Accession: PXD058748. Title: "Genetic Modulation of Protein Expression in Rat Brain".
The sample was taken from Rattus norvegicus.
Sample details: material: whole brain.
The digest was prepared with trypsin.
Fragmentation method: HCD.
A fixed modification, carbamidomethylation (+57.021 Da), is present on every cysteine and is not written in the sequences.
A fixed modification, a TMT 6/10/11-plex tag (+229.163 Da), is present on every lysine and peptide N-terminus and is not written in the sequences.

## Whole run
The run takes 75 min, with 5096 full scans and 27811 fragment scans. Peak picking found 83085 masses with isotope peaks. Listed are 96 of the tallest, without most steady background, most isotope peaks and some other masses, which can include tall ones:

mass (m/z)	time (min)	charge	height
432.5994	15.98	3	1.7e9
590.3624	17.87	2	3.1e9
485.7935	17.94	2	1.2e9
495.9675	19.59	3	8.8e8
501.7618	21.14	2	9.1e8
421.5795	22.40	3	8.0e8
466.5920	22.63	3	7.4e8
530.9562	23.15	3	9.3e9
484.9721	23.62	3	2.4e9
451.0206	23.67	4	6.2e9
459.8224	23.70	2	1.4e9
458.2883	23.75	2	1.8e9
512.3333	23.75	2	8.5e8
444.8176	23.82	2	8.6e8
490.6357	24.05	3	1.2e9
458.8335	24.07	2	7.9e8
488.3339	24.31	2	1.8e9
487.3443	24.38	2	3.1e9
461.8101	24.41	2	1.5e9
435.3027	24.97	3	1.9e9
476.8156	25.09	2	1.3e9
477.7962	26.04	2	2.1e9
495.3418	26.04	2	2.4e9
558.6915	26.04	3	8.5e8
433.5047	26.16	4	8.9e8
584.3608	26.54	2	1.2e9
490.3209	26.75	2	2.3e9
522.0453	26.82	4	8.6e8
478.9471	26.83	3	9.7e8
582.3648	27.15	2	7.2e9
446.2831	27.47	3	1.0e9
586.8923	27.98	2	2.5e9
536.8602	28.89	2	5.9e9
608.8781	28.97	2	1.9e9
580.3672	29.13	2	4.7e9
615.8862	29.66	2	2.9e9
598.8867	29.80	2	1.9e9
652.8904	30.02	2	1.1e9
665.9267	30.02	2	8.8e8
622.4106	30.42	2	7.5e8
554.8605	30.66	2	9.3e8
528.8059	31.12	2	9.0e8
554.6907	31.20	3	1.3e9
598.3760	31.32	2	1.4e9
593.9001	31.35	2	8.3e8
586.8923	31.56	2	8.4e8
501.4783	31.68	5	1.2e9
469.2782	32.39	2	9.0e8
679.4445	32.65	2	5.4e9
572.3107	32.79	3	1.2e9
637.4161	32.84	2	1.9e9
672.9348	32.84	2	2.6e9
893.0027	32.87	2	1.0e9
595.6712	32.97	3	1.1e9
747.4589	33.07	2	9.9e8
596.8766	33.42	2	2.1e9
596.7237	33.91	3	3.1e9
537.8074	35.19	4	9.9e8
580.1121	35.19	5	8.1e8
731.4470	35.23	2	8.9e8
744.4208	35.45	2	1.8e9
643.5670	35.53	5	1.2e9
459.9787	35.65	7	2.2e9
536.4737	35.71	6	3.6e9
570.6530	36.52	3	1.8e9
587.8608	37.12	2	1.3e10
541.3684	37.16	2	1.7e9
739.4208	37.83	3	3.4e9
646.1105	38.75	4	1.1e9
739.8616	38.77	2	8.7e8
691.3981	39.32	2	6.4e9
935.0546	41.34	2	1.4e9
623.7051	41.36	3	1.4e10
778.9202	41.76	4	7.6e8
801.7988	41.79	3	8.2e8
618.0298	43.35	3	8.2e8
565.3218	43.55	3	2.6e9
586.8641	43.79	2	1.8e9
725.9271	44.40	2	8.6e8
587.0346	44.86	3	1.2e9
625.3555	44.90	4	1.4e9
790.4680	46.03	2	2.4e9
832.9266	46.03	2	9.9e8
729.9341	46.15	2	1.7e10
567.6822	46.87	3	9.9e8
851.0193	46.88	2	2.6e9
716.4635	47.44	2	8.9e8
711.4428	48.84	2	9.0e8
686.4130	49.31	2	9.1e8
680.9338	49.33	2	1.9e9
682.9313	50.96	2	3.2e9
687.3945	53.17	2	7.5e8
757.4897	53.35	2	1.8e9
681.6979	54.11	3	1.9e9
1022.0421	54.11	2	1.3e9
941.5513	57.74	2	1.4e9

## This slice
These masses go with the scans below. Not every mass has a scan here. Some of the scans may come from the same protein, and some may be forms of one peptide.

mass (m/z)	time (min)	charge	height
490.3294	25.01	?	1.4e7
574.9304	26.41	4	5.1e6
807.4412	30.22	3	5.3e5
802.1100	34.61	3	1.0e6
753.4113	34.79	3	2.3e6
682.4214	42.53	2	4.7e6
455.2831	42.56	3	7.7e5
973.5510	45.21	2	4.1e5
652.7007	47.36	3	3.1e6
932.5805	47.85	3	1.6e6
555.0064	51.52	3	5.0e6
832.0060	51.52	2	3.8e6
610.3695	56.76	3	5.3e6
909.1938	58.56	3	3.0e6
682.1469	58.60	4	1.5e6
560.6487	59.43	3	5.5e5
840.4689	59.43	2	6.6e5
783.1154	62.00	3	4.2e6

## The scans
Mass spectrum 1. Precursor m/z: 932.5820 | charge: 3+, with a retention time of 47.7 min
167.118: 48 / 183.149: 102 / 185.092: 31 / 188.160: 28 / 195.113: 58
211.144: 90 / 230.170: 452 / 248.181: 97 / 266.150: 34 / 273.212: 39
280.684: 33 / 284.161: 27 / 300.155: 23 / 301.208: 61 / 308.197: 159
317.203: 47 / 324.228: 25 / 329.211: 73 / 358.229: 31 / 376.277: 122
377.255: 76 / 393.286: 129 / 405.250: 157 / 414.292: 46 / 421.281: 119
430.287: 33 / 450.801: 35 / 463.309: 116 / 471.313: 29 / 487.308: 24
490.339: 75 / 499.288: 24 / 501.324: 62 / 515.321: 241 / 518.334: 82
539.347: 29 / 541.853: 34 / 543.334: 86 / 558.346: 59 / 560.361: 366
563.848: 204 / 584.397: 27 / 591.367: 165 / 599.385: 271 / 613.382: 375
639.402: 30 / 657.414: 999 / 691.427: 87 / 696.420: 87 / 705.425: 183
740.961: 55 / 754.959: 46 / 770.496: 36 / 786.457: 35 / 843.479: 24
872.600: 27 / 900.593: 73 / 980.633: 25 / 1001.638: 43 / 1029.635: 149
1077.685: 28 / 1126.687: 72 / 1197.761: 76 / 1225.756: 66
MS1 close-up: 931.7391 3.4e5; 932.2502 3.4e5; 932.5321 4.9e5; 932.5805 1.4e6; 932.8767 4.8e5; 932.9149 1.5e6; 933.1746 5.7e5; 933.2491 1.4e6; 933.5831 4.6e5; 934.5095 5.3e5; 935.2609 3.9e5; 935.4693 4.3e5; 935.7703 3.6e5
Leading candidate: ALEKEPVPSVLPPPLIPPSK
Est. probability: 99%
Fragment ions: {"167.12": "internal PP-CO", "183.15": "internal LP-CO", "185.09": "internal PS", "195.11": "internal PP", "211.14": "internal LP", "230.17": "tag ion", "266.15": "internal VPS-H2O", "273.21": "a1", "280.68": "y3^2", "284.16": "internal VPS", "301.21": "b1", "308.20": "internal LPP", "324.23": "internal PLI", "329.21": "y4^2", "376.28": "y1", "405.25": "internal LPPP", "414.29": "b2", "421.28": "internal PPLI", "450.80": "b4^2", "463.31": "y2", "487.31": "internal EK", "515.32": "b5^2", "518.33": "internal PPPLI", "539.35": "y8^2", "543.33": "b3", "560.36": "y3", "563.85": "b6^2", "613.38": "b7^2", "639.40": "y4-H2O", "657.41": "y4", "696.42": "b9-H2O^2", "705.43": "b9^2", "754.96": "b10^2", "770.50": "y5", "872.60": "a4", "900.59": "b4", "980.63": "y7", "1001.64": "a5", "1029.64": "b5", "1077.69": "y8", "1126.69": "b6", "1197.76": "a7", "1225.76": "b7"}

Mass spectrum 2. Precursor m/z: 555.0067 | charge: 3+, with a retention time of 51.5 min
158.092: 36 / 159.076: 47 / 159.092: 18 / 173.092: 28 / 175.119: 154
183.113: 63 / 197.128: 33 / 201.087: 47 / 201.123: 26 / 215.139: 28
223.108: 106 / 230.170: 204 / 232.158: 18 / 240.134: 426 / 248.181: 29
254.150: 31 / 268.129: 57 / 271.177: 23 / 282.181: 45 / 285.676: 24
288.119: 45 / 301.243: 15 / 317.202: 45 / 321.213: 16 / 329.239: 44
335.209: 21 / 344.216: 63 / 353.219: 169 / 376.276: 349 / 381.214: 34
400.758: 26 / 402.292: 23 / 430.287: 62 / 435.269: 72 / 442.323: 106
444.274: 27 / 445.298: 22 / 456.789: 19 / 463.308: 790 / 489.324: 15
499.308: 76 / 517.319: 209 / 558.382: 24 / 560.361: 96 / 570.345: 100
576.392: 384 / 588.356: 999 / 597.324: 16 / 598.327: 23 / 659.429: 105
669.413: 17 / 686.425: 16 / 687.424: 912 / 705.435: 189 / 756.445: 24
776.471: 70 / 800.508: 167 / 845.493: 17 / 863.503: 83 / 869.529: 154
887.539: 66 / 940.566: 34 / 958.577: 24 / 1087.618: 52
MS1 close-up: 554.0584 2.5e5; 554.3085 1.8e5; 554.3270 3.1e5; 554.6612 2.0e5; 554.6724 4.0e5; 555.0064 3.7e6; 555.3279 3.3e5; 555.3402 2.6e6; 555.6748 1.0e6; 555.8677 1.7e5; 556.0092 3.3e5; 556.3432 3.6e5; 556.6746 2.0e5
Leading candidate: SLSAVLSAELSK
Est. probability: 99%
Fragment ions: {"159.08": "internal SA", "173.09": "internal AE-CO", "183.11": "internal LS-H2O", "201.09": "internal AE", "201.12": "internal LS", "230.17": "tag ion", "232.16": "y2^2", "288.12": "internal SAE", "317.20": "b1", "344.22": "y4-H2O^2", "353.22": "y4^2", "376.28": "y1", "402.29": "a2", "430.29": "b2", "445.30": "y2-H2O", "463.31": "y2", "489.32": "a3", "499.31": "b3-H2O", "517.32": "b3", "558.38": "y3-H2O", "560.36": "a4", "570.35": "b4-H2O", "576.39": "y3", "588.36": "b4", "659.43": "a5", "669.41": "b5-H2O", "687.42": "b5", "705.44": "y4", "776.47": "y5", "800.51": "b6", "845.49": "y6-H2O", "863.50": "y6", "869.53": "b7-H2O", "887.54": "b7", "940.57": "b8-H2O", "958.58": "b8", "1087.62": "b9"}

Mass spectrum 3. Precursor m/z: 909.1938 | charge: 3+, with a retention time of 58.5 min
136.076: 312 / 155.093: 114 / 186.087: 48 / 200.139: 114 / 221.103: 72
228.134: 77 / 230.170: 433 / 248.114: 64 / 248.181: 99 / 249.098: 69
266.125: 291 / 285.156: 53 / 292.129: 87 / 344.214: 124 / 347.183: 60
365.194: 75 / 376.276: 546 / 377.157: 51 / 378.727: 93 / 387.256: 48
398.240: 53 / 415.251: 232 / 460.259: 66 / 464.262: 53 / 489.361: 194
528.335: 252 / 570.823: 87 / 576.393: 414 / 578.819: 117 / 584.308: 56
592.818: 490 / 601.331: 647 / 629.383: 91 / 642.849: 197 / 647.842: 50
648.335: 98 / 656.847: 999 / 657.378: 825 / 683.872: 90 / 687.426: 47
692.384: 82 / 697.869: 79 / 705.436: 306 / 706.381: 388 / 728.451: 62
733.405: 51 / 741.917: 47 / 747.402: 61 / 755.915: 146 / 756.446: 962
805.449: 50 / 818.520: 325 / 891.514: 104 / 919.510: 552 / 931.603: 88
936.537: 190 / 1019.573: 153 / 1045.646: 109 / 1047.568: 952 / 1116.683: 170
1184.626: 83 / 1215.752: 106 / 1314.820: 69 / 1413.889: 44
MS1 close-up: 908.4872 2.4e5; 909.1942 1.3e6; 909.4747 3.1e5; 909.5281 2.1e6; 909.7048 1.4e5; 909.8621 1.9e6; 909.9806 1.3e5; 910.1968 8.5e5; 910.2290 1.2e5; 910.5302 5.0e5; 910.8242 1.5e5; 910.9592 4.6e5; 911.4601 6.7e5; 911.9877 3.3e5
Leading candidate: NALEVYQHQVVVANILESIK
Est. probability: 99%
Fragment ions: {"136.08": "immonium Y", "186.09": "internal AN", "200.14": "internal QV-CO", "228.13": "internal QV", "230.17": "tag ion", "266.13": "internal QH", "285.16": "internal VAN", "292.13": "internal YQ", "344.21": "b1", "365.19": "internal HQV", "376.28": "y1", "387.26": "a2", "398.24": "internal VANI", "415.25": "b2", "464.26": "internal HQVV", "489.36": "y2", "528.34": "b3", "576.39": "y3", "584.31": "b8-NH3^2", "592.82": "b8^2", "629.38": "a4", "647.84": "b9-H2O^2", "648.34": "b9-NH3^2", "656.85": "b9^2", "657.38": "b4", "687.43": "y4-H2O", "697.87": "b10-NH3^2", "705.44": "y4", "706.38": "b10^2", "728.45": "a5", "747.40": "b11-NH3^2", "755.92": "b11^2", "756.45": "b5", "805.45": "b12^2", "818.52": "y5", "891.51": "a6", "919.51": "b6", "931.60": "y6", "1019.57": "a7", "1045.65": "y7", "1047.57": "b7", "1116.68": "y8", "1184.63": "b8", "1215.75": "y9", "1314.82": "y10", "1413.89": "y11"}

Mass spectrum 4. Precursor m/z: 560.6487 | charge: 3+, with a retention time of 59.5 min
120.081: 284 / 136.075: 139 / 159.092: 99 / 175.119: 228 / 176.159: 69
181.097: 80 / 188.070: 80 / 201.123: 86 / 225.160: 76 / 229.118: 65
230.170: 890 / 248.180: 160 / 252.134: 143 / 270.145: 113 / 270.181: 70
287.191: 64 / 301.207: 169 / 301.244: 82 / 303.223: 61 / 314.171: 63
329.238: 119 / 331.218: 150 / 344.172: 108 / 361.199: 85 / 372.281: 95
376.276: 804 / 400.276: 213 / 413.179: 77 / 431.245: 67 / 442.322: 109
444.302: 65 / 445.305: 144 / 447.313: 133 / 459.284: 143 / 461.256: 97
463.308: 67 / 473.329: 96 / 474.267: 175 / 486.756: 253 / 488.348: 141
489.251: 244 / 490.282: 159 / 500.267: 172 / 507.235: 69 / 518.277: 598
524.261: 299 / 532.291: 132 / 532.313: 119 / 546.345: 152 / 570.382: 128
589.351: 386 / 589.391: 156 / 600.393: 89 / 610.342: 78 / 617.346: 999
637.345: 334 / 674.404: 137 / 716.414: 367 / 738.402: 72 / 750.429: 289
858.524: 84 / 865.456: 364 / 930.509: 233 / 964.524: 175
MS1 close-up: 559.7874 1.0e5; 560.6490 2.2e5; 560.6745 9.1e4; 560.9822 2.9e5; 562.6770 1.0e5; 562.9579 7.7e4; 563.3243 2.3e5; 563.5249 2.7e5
Leading candidate: GSGSVVVDLLYWR
Est. probability: 99%
Fragment ions: {"136.08": "immonium Y", "159.09": "immonium W", "175.12": "y1", "201.12": "internal DL-CO", "229.12": "internal DL", "230.17": "tag ion", "287.19": "b1", "314.17": "internal VVD", "344.17": "y2-NH3", "361.20": "y2", "431.25": "b3", "490.28": "a4", "500.27": "b4-H2O", "507.24": "y3-NH3", "518.28": "b4", "524.26": "y3", "589.35": "a5", "617.35": "b5", "637.35": "y4", "716.41": "b6", "750.43": "y5", "865.46": "y6", "930.51": "b8", "964.52": "y7"}

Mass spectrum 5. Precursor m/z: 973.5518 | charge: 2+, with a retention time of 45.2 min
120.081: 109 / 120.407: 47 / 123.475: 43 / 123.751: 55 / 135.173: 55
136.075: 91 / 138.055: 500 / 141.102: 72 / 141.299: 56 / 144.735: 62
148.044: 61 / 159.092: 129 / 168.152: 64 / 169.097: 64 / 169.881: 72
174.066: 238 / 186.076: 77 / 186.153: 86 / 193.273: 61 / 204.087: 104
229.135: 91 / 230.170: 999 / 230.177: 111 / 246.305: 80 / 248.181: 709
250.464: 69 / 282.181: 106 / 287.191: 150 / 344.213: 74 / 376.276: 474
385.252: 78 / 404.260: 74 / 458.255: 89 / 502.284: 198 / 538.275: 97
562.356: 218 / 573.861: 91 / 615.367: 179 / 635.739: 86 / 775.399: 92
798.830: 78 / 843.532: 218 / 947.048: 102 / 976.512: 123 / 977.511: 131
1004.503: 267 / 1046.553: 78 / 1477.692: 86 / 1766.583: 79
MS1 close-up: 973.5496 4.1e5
Leading candidate: GGGTLCTQVPALWK
Est. probability: 99%
Fragment ions: {"159.09": "immonium W", "230.17": "tag ion", "282.18": "internal PAL", "287.19": "b1", "344.21": "b2", "376.28": "y1", "502.28": "b4", "562.36": "y2", "615.37": "b5", "775.40": "b6", "843.53": "y5", "976.51": "a8", "977.51": "a8+i", "1004.50": "b8"}

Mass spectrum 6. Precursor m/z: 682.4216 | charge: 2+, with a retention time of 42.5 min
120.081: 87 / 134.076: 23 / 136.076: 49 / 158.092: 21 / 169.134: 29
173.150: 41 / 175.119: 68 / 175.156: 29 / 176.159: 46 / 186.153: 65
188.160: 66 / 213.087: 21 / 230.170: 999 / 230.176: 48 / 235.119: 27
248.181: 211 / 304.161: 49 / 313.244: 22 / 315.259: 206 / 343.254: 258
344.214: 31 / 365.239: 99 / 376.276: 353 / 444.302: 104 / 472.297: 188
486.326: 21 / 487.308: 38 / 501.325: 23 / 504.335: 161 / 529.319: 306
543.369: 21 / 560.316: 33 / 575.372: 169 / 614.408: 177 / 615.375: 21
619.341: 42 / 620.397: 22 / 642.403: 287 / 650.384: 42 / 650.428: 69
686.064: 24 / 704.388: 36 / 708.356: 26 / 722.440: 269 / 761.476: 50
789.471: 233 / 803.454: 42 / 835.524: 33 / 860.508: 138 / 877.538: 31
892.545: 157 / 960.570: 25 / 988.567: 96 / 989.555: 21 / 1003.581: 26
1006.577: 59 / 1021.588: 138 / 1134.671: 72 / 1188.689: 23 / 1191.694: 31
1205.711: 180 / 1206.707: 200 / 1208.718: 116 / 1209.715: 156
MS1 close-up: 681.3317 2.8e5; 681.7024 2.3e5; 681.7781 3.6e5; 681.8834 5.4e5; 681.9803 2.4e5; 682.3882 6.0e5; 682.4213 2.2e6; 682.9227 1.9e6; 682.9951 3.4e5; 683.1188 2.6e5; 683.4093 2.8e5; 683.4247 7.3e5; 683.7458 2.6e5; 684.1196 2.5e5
Leading candidate: LEGIFAQK
Est. probability: 99%
Fragment ions: {"120.08": "immonium F", "230.17": "tag ion", "315.26": "a1", "343.25": "b1", "376.28": "y1", "444.30": "a2", "472.30": "b2", "486.33": "y2-H2O", "487.31": "y2-NH3", "501.33": "a3", "504.34": "y2", "529.32": "b3", "575.37": "y3", "614.41": "a4", "642.40": "b4", "722.44": "y4", "761.48": "a5", "789.47": "b5", "835.52": "y5", "860.51": "b6", "892.55": "y6", "960.57": "a7", "988.57": "b7", "1003.58": "y7-H2O", "1021.59": "y7"}

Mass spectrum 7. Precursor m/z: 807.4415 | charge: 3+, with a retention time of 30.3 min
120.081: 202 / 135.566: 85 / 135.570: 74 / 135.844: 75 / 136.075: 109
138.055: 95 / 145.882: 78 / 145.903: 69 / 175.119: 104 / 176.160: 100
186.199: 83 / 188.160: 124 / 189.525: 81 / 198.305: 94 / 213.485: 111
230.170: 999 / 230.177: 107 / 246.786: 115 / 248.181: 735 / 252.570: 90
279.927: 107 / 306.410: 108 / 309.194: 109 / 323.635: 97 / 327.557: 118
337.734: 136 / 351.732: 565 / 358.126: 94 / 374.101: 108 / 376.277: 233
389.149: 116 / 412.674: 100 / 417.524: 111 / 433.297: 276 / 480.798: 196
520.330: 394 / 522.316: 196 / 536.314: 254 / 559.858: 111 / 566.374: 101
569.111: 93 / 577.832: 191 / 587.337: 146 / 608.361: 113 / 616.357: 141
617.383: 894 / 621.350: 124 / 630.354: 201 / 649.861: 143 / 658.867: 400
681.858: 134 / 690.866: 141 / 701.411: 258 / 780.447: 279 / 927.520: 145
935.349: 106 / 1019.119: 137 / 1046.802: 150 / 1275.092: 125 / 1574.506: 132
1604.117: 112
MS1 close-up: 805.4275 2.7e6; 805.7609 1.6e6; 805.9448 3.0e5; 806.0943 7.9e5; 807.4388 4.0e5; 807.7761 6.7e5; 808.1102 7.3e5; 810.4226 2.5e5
Leading candidate: KDM[Oxidation]GTQTSGLFYPSGK
Est. probability: 99%
Fragment ions: {"120.08": "immonium F", "136.08": "immonium Y", "230.17": "tag ion", "309.19": "y4^2", "351.73": "b2^2", "376.28": "y1", "433.30": "y2", "520.33": "y3", "617.38": "y4", "681.86": "b9-H2O^2", "690.87": "b9^2", "780.45": "y5", "927.52": "y6"}

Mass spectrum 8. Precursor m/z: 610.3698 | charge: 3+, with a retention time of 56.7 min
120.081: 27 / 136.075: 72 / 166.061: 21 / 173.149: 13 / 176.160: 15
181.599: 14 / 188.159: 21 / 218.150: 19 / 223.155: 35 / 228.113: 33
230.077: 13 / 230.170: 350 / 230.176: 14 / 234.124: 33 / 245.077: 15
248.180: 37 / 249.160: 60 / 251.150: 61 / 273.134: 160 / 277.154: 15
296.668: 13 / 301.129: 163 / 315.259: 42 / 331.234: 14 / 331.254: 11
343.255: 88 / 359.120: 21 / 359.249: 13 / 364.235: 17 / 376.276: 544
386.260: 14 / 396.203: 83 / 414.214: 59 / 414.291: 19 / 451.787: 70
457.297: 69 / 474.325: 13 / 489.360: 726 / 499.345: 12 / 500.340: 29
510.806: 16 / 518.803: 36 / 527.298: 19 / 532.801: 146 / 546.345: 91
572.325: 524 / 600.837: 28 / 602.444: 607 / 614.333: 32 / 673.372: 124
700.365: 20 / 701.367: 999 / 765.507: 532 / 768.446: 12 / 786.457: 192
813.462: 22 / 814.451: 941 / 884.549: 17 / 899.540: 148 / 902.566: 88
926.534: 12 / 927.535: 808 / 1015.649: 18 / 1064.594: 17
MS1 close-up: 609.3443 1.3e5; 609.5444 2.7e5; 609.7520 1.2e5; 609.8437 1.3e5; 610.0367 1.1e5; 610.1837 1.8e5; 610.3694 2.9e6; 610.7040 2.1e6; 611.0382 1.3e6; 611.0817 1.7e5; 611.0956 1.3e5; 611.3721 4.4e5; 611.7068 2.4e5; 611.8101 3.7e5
Leading candidate: LNDELLHYILK
Est. probability: 99%
Fragment ions: {"136.08": "immonium Y", "223.16": "internal LH-CO", "230.08": "internal ND", "230.17": "tag ion", "245.08": "internal DE", "249.16": "internal YI-CO", "251.15": "internal LH", "273.13": "internal HY-CO", "277.15": "internal YI", "301.13": "internal HY", "315.26": "a1", "343.26": "b1", "359.12": "internal NDE", "359.25": "y1-NH3", "364.24": "internal LLH", "376.28": "y1", "414.21": "internal LHY", "451.79": "y5^2", "457.30": "b2", "489.36": "y2", "527.30": "internal LLHY", "532.80": "b7^2", "572.33": "b3", "602.44": "y3", "614.33": "b8^2", "673.37": "a4", "701.37": "b4", "765.51": "y4", "786.46": "a5", "814.45": "b5", "899.54": "a6", "902.57": "y5", "927.54": "b6", "1015.65": "y6", "1064.59": "b7"}

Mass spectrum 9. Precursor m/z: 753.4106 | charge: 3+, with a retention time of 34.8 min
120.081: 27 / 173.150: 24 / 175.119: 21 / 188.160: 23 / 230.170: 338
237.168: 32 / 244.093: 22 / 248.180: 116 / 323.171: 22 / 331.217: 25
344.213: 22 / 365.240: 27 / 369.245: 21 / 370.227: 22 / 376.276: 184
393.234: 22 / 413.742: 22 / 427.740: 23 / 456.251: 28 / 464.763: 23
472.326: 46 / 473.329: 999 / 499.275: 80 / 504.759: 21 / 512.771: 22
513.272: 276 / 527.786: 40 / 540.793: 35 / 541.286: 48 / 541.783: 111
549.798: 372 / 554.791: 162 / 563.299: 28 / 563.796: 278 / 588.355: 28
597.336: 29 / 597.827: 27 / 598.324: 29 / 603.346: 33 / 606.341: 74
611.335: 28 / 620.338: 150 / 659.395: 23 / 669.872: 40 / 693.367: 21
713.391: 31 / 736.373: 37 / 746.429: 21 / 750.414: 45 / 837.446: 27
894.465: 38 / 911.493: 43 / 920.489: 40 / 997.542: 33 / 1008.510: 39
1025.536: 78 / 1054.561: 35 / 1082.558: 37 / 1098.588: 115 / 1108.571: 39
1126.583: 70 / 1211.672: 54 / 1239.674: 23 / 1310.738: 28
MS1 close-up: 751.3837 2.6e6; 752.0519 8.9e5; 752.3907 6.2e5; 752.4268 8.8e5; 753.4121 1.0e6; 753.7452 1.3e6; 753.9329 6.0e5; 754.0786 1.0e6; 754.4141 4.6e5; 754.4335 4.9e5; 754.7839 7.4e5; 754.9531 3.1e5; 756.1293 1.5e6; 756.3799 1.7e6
Leading candidate: RFSFSGNTLVSSSADPK
Est. probability: 99%
Fragment ions: {"120.08": "immonium F", "230.17": "tag ion", "237.17": "y2^2", "376.28": "y1", "427.74": "b5^2", "456.25": "b6^2", "473.33": "y2", "504.76": "b7-NH3^2", "513.27": "b7^2", "554.79": "b8-H2O^2", "563.80": "b8^2", "588.36": "y3", "603.35": "b3-NH3", "611.34": "b9-H2O^2", "620.34": "b9^2", "659.40": "y4", "669.87": "b10^2", "713.39": "b11^2", "746.43": "y5", "750.41": "b4-NH3", "837.45": "b5-NH3", "894.47": "b6-NH3", "911.49": "b6", "920.49": "y7", "997.54": "a7", "1008.51": "b7-NH3", "1025.54": "b7", "1098.59": "a8", "1108.57": "b8-H2O", "1126.58": "b8", "1211.67": "a9", "1239.67": "b9"}

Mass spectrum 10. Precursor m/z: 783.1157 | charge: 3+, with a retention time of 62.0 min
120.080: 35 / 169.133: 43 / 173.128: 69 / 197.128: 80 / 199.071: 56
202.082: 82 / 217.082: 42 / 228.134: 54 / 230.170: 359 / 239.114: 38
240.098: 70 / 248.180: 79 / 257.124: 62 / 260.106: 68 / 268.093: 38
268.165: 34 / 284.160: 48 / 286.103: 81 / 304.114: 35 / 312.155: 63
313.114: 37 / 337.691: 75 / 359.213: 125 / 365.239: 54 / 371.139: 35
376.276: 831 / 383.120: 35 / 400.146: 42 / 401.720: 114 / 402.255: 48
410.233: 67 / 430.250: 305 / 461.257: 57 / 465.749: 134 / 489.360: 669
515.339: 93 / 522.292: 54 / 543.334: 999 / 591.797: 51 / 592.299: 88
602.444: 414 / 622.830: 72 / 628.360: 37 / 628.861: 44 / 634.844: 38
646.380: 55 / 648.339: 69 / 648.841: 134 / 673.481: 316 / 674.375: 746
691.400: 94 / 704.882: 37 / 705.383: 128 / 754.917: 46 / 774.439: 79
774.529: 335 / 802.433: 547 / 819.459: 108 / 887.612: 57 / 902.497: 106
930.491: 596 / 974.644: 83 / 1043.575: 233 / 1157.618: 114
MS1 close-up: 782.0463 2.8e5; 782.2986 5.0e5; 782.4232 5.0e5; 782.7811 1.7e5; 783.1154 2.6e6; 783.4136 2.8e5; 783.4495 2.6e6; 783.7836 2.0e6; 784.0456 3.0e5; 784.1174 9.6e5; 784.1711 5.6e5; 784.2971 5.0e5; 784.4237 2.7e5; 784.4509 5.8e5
Leading candidate: EALMQQLNSESLTALLK
Est. probability: 99%
Fragment ions: {"199.07": "internal SE-H2O", "202.08": "internal NS", "217.08": "internal SE", "228.13": "internal LN", "230.17": "tag ion", "257.12": "internal QQ", "260.11": "internal MQ", "286.10": "internal SES-H2O", "304.11": "internal SES", "359.21": "b1", "376.28": "y1", "402.26": "a2", "430.25": "b2", "489.36": "y2", "515.34": "a3", "543.33": "b3", "602.44": "y3", "646.38": "a4", "673.48": "y4", "674.38": "b4", "774.44": "a5", "774.53": "y5", "802.43": "b5", "887.61": "y6", "902.50": "a6", "930.49": "b6", "974.64": "y7", "1043.58": "b7", "1157.62": "b8"}

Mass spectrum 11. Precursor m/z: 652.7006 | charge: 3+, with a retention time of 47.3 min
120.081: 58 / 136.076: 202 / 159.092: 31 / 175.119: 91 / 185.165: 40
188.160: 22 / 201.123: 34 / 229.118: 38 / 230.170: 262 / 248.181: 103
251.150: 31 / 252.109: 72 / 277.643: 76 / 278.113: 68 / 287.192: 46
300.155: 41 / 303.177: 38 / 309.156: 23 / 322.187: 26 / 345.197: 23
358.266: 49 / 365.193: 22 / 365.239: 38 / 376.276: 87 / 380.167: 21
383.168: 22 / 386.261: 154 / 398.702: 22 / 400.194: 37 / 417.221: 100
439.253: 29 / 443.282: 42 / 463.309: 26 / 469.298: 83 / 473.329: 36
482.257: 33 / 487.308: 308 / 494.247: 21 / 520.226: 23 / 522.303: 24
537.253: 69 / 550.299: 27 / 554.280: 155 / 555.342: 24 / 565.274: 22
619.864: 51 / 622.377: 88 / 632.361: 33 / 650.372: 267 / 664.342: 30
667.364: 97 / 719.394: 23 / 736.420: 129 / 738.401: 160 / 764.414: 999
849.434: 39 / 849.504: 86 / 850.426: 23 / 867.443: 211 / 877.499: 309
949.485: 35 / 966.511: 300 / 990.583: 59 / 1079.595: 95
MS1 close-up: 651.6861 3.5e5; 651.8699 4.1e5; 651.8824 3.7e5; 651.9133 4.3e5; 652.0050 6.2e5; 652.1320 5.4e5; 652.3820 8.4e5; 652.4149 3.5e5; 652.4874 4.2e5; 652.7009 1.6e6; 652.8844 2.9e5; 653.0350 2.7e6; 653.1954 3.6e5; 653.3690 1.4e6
Leading candidate: GVTYNIIVEALHNQR
Est. probability: 99%
Fragment ions: {"136.08": "immonium Y", "175.12": "y1", "201.12": "internal VT", "229.12": "internal VE", "230.17": "tag ion", "251.15": "internal LH", "252.11": "internal HN", "277.64": "y4^2", "278.11": "internal YN", "287.19": "b1", "300.16": "internal VEA", "303.18": "y2", "322.19": "internal ALH", "358.27": "a2", "365.19": "internal LHN", "380.17": "internal HNQ", "386.26": "b2", "400.19": "y3-NH3", "417.22": "y3", "469.30": "b3-H2O", "487.31": "b3", "537.25": "y4-NH3", "554.28": "y4", "622.38": "a4", "632.36": "b4-H2O", "650.37": "b4", "667.36": "y5", "736.42": "a5", "738.40": "y6", "764.41": "b5", "849.43": "y7-H2O", "849.50": "a6", "867.44": "y7", "877.50": "b6", "949.49": "y8-NH3", "966.51": "y8", "990.58": "b7", "1079.60": "y9"}

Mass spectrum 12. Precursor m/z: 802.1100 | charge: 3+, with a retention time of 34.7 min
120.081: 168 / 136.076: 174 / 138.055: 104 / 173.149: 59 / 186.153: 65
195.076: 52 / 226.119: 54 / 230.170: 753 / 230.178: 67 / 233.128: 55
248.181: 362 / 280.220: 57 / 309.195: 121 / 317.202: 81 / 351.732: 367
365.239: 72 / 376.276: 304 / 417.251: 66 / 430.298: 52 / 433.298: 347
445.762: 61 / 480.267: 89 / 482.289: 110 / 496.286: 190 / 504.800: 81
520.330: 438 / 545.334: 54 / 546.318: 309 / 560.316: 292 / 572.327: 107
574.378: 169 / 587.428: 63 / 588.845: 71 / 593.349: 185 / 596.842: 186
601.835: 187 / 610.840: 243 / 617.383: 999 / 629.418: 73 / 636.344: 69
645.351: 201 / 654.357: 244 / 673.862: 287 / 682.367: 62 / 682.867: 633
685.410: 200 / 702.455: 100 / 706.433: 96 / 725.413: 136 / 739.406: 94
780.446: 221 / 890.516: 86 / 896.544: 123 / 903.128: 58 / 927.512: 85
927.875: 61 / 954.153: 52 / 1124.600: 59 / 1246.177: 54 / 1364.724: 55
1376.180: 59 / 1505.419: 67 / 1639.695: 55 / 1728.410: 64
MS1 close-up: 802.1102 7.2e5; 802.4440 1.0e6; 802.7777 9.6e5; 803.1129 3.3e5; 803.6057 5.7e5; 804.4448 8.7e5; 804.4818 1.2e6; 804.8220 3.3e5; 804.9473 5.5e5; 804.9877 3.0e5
Compared with scan 7, this peptide measures about 15.99 Da lighter. Recurring here: that scan's b2^2, y1, y2, y3, y4, y4^2, y5 and y6. Moved by the same mass, divided by the ion's charge: that scan's b9^2 to 682.87.
Leading candidate: KDMGTQTSGLFYPSGK
Est. probability: 99%
Fragment ions: {"120.08": "immonium F", "136.08": "immonium Y", "230.17": "tag ion", "309.20": "y4^2", "351.73": "b2^2", "376.28": "y1", "417.25": "b3^2", "433.30": "y2", "445.76": "b4^2", "496.29": "b5^2", "520.33": "y3", "560.32": "b6^2", "587.43": "b1", "601.84": "b7-H2O^2", "610.84": "b7^2", "617.38": "y4", "645.35": "b8-H2O^2", "654.36": "b8^2", "673.86": "b9-H2O^2", "682.87": "b9^2", "702.46": "b2", "739.41": "b10^2", "780.45": "y5", "890.52": "b4", "927.51": "y6", "1364.72": "b9"}

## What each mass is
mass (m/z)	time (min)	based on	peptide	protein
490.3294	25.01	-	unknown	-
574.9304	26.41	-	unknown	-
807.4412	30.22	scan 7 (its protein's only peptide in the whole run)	KDM[Oxidation]GTQTSGLFYPSGK	Dzank1 (rests on one peptide)
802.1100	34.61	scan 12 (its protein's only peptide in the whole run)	KDMGTQTSGLFYPSGK	Dzank1 (rests on one peptide)
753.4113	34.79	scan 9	RFSFSGNTLVSSSADPK	Ganab
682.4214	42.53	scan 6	LEGIFAQK	Dnase2
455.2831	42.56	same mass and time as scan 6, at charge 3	LEGIFAQK	Dnase2
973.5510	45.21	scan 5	GGGTLCTQVPALWK	Dnase2
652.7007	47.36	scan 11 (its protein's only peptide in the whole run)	GVTYNIIVEALHNQR	Fn1 (rests on one peptide)
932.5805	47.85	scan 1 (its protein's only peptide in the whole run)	ALEKEPVPSVLPPPLIPPSK	Eps15l1 (rests on one peptide)
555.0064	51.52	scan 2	SLSAVLSAELSK	Rtn4
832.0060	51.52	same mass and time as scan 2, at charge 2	SLSAVLSAELSK	Rtn4
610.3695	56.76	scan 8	LNDELLHYILK	Hectd4
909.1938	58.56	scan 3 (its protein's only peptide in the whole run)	NALEVYQHQVVVANILESIK	Ppcs (rests on one peptide)
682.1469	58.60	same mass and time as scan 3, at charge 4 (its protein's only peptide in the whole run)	NALEVYQHQVVVANILESIK	Ppcs (rests on one peptide)
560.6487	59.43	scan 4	GSGSVVVDLLYWR	a variant or close relative of Rtn4
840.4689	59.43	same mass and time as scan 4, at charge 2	GSGSVVVDLLYWR	a variant or close relative of Rtn4
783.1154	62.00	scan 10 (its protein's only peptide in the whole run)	EALMQQLNSESLTALLK	Pex3 (rests on one peptide)

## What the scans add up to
- Scans 2 and 4: 2 peptides of Reticulon-4 (Rtn4, Q9JK11) or of its close relatives.
- Scans 5 and 6: 2 peptides of Deoxyribonuclease-2-alpha (Dnase2, Q9QZK8). These scans cover residues 189-196 and 325-338 of its 350 residues.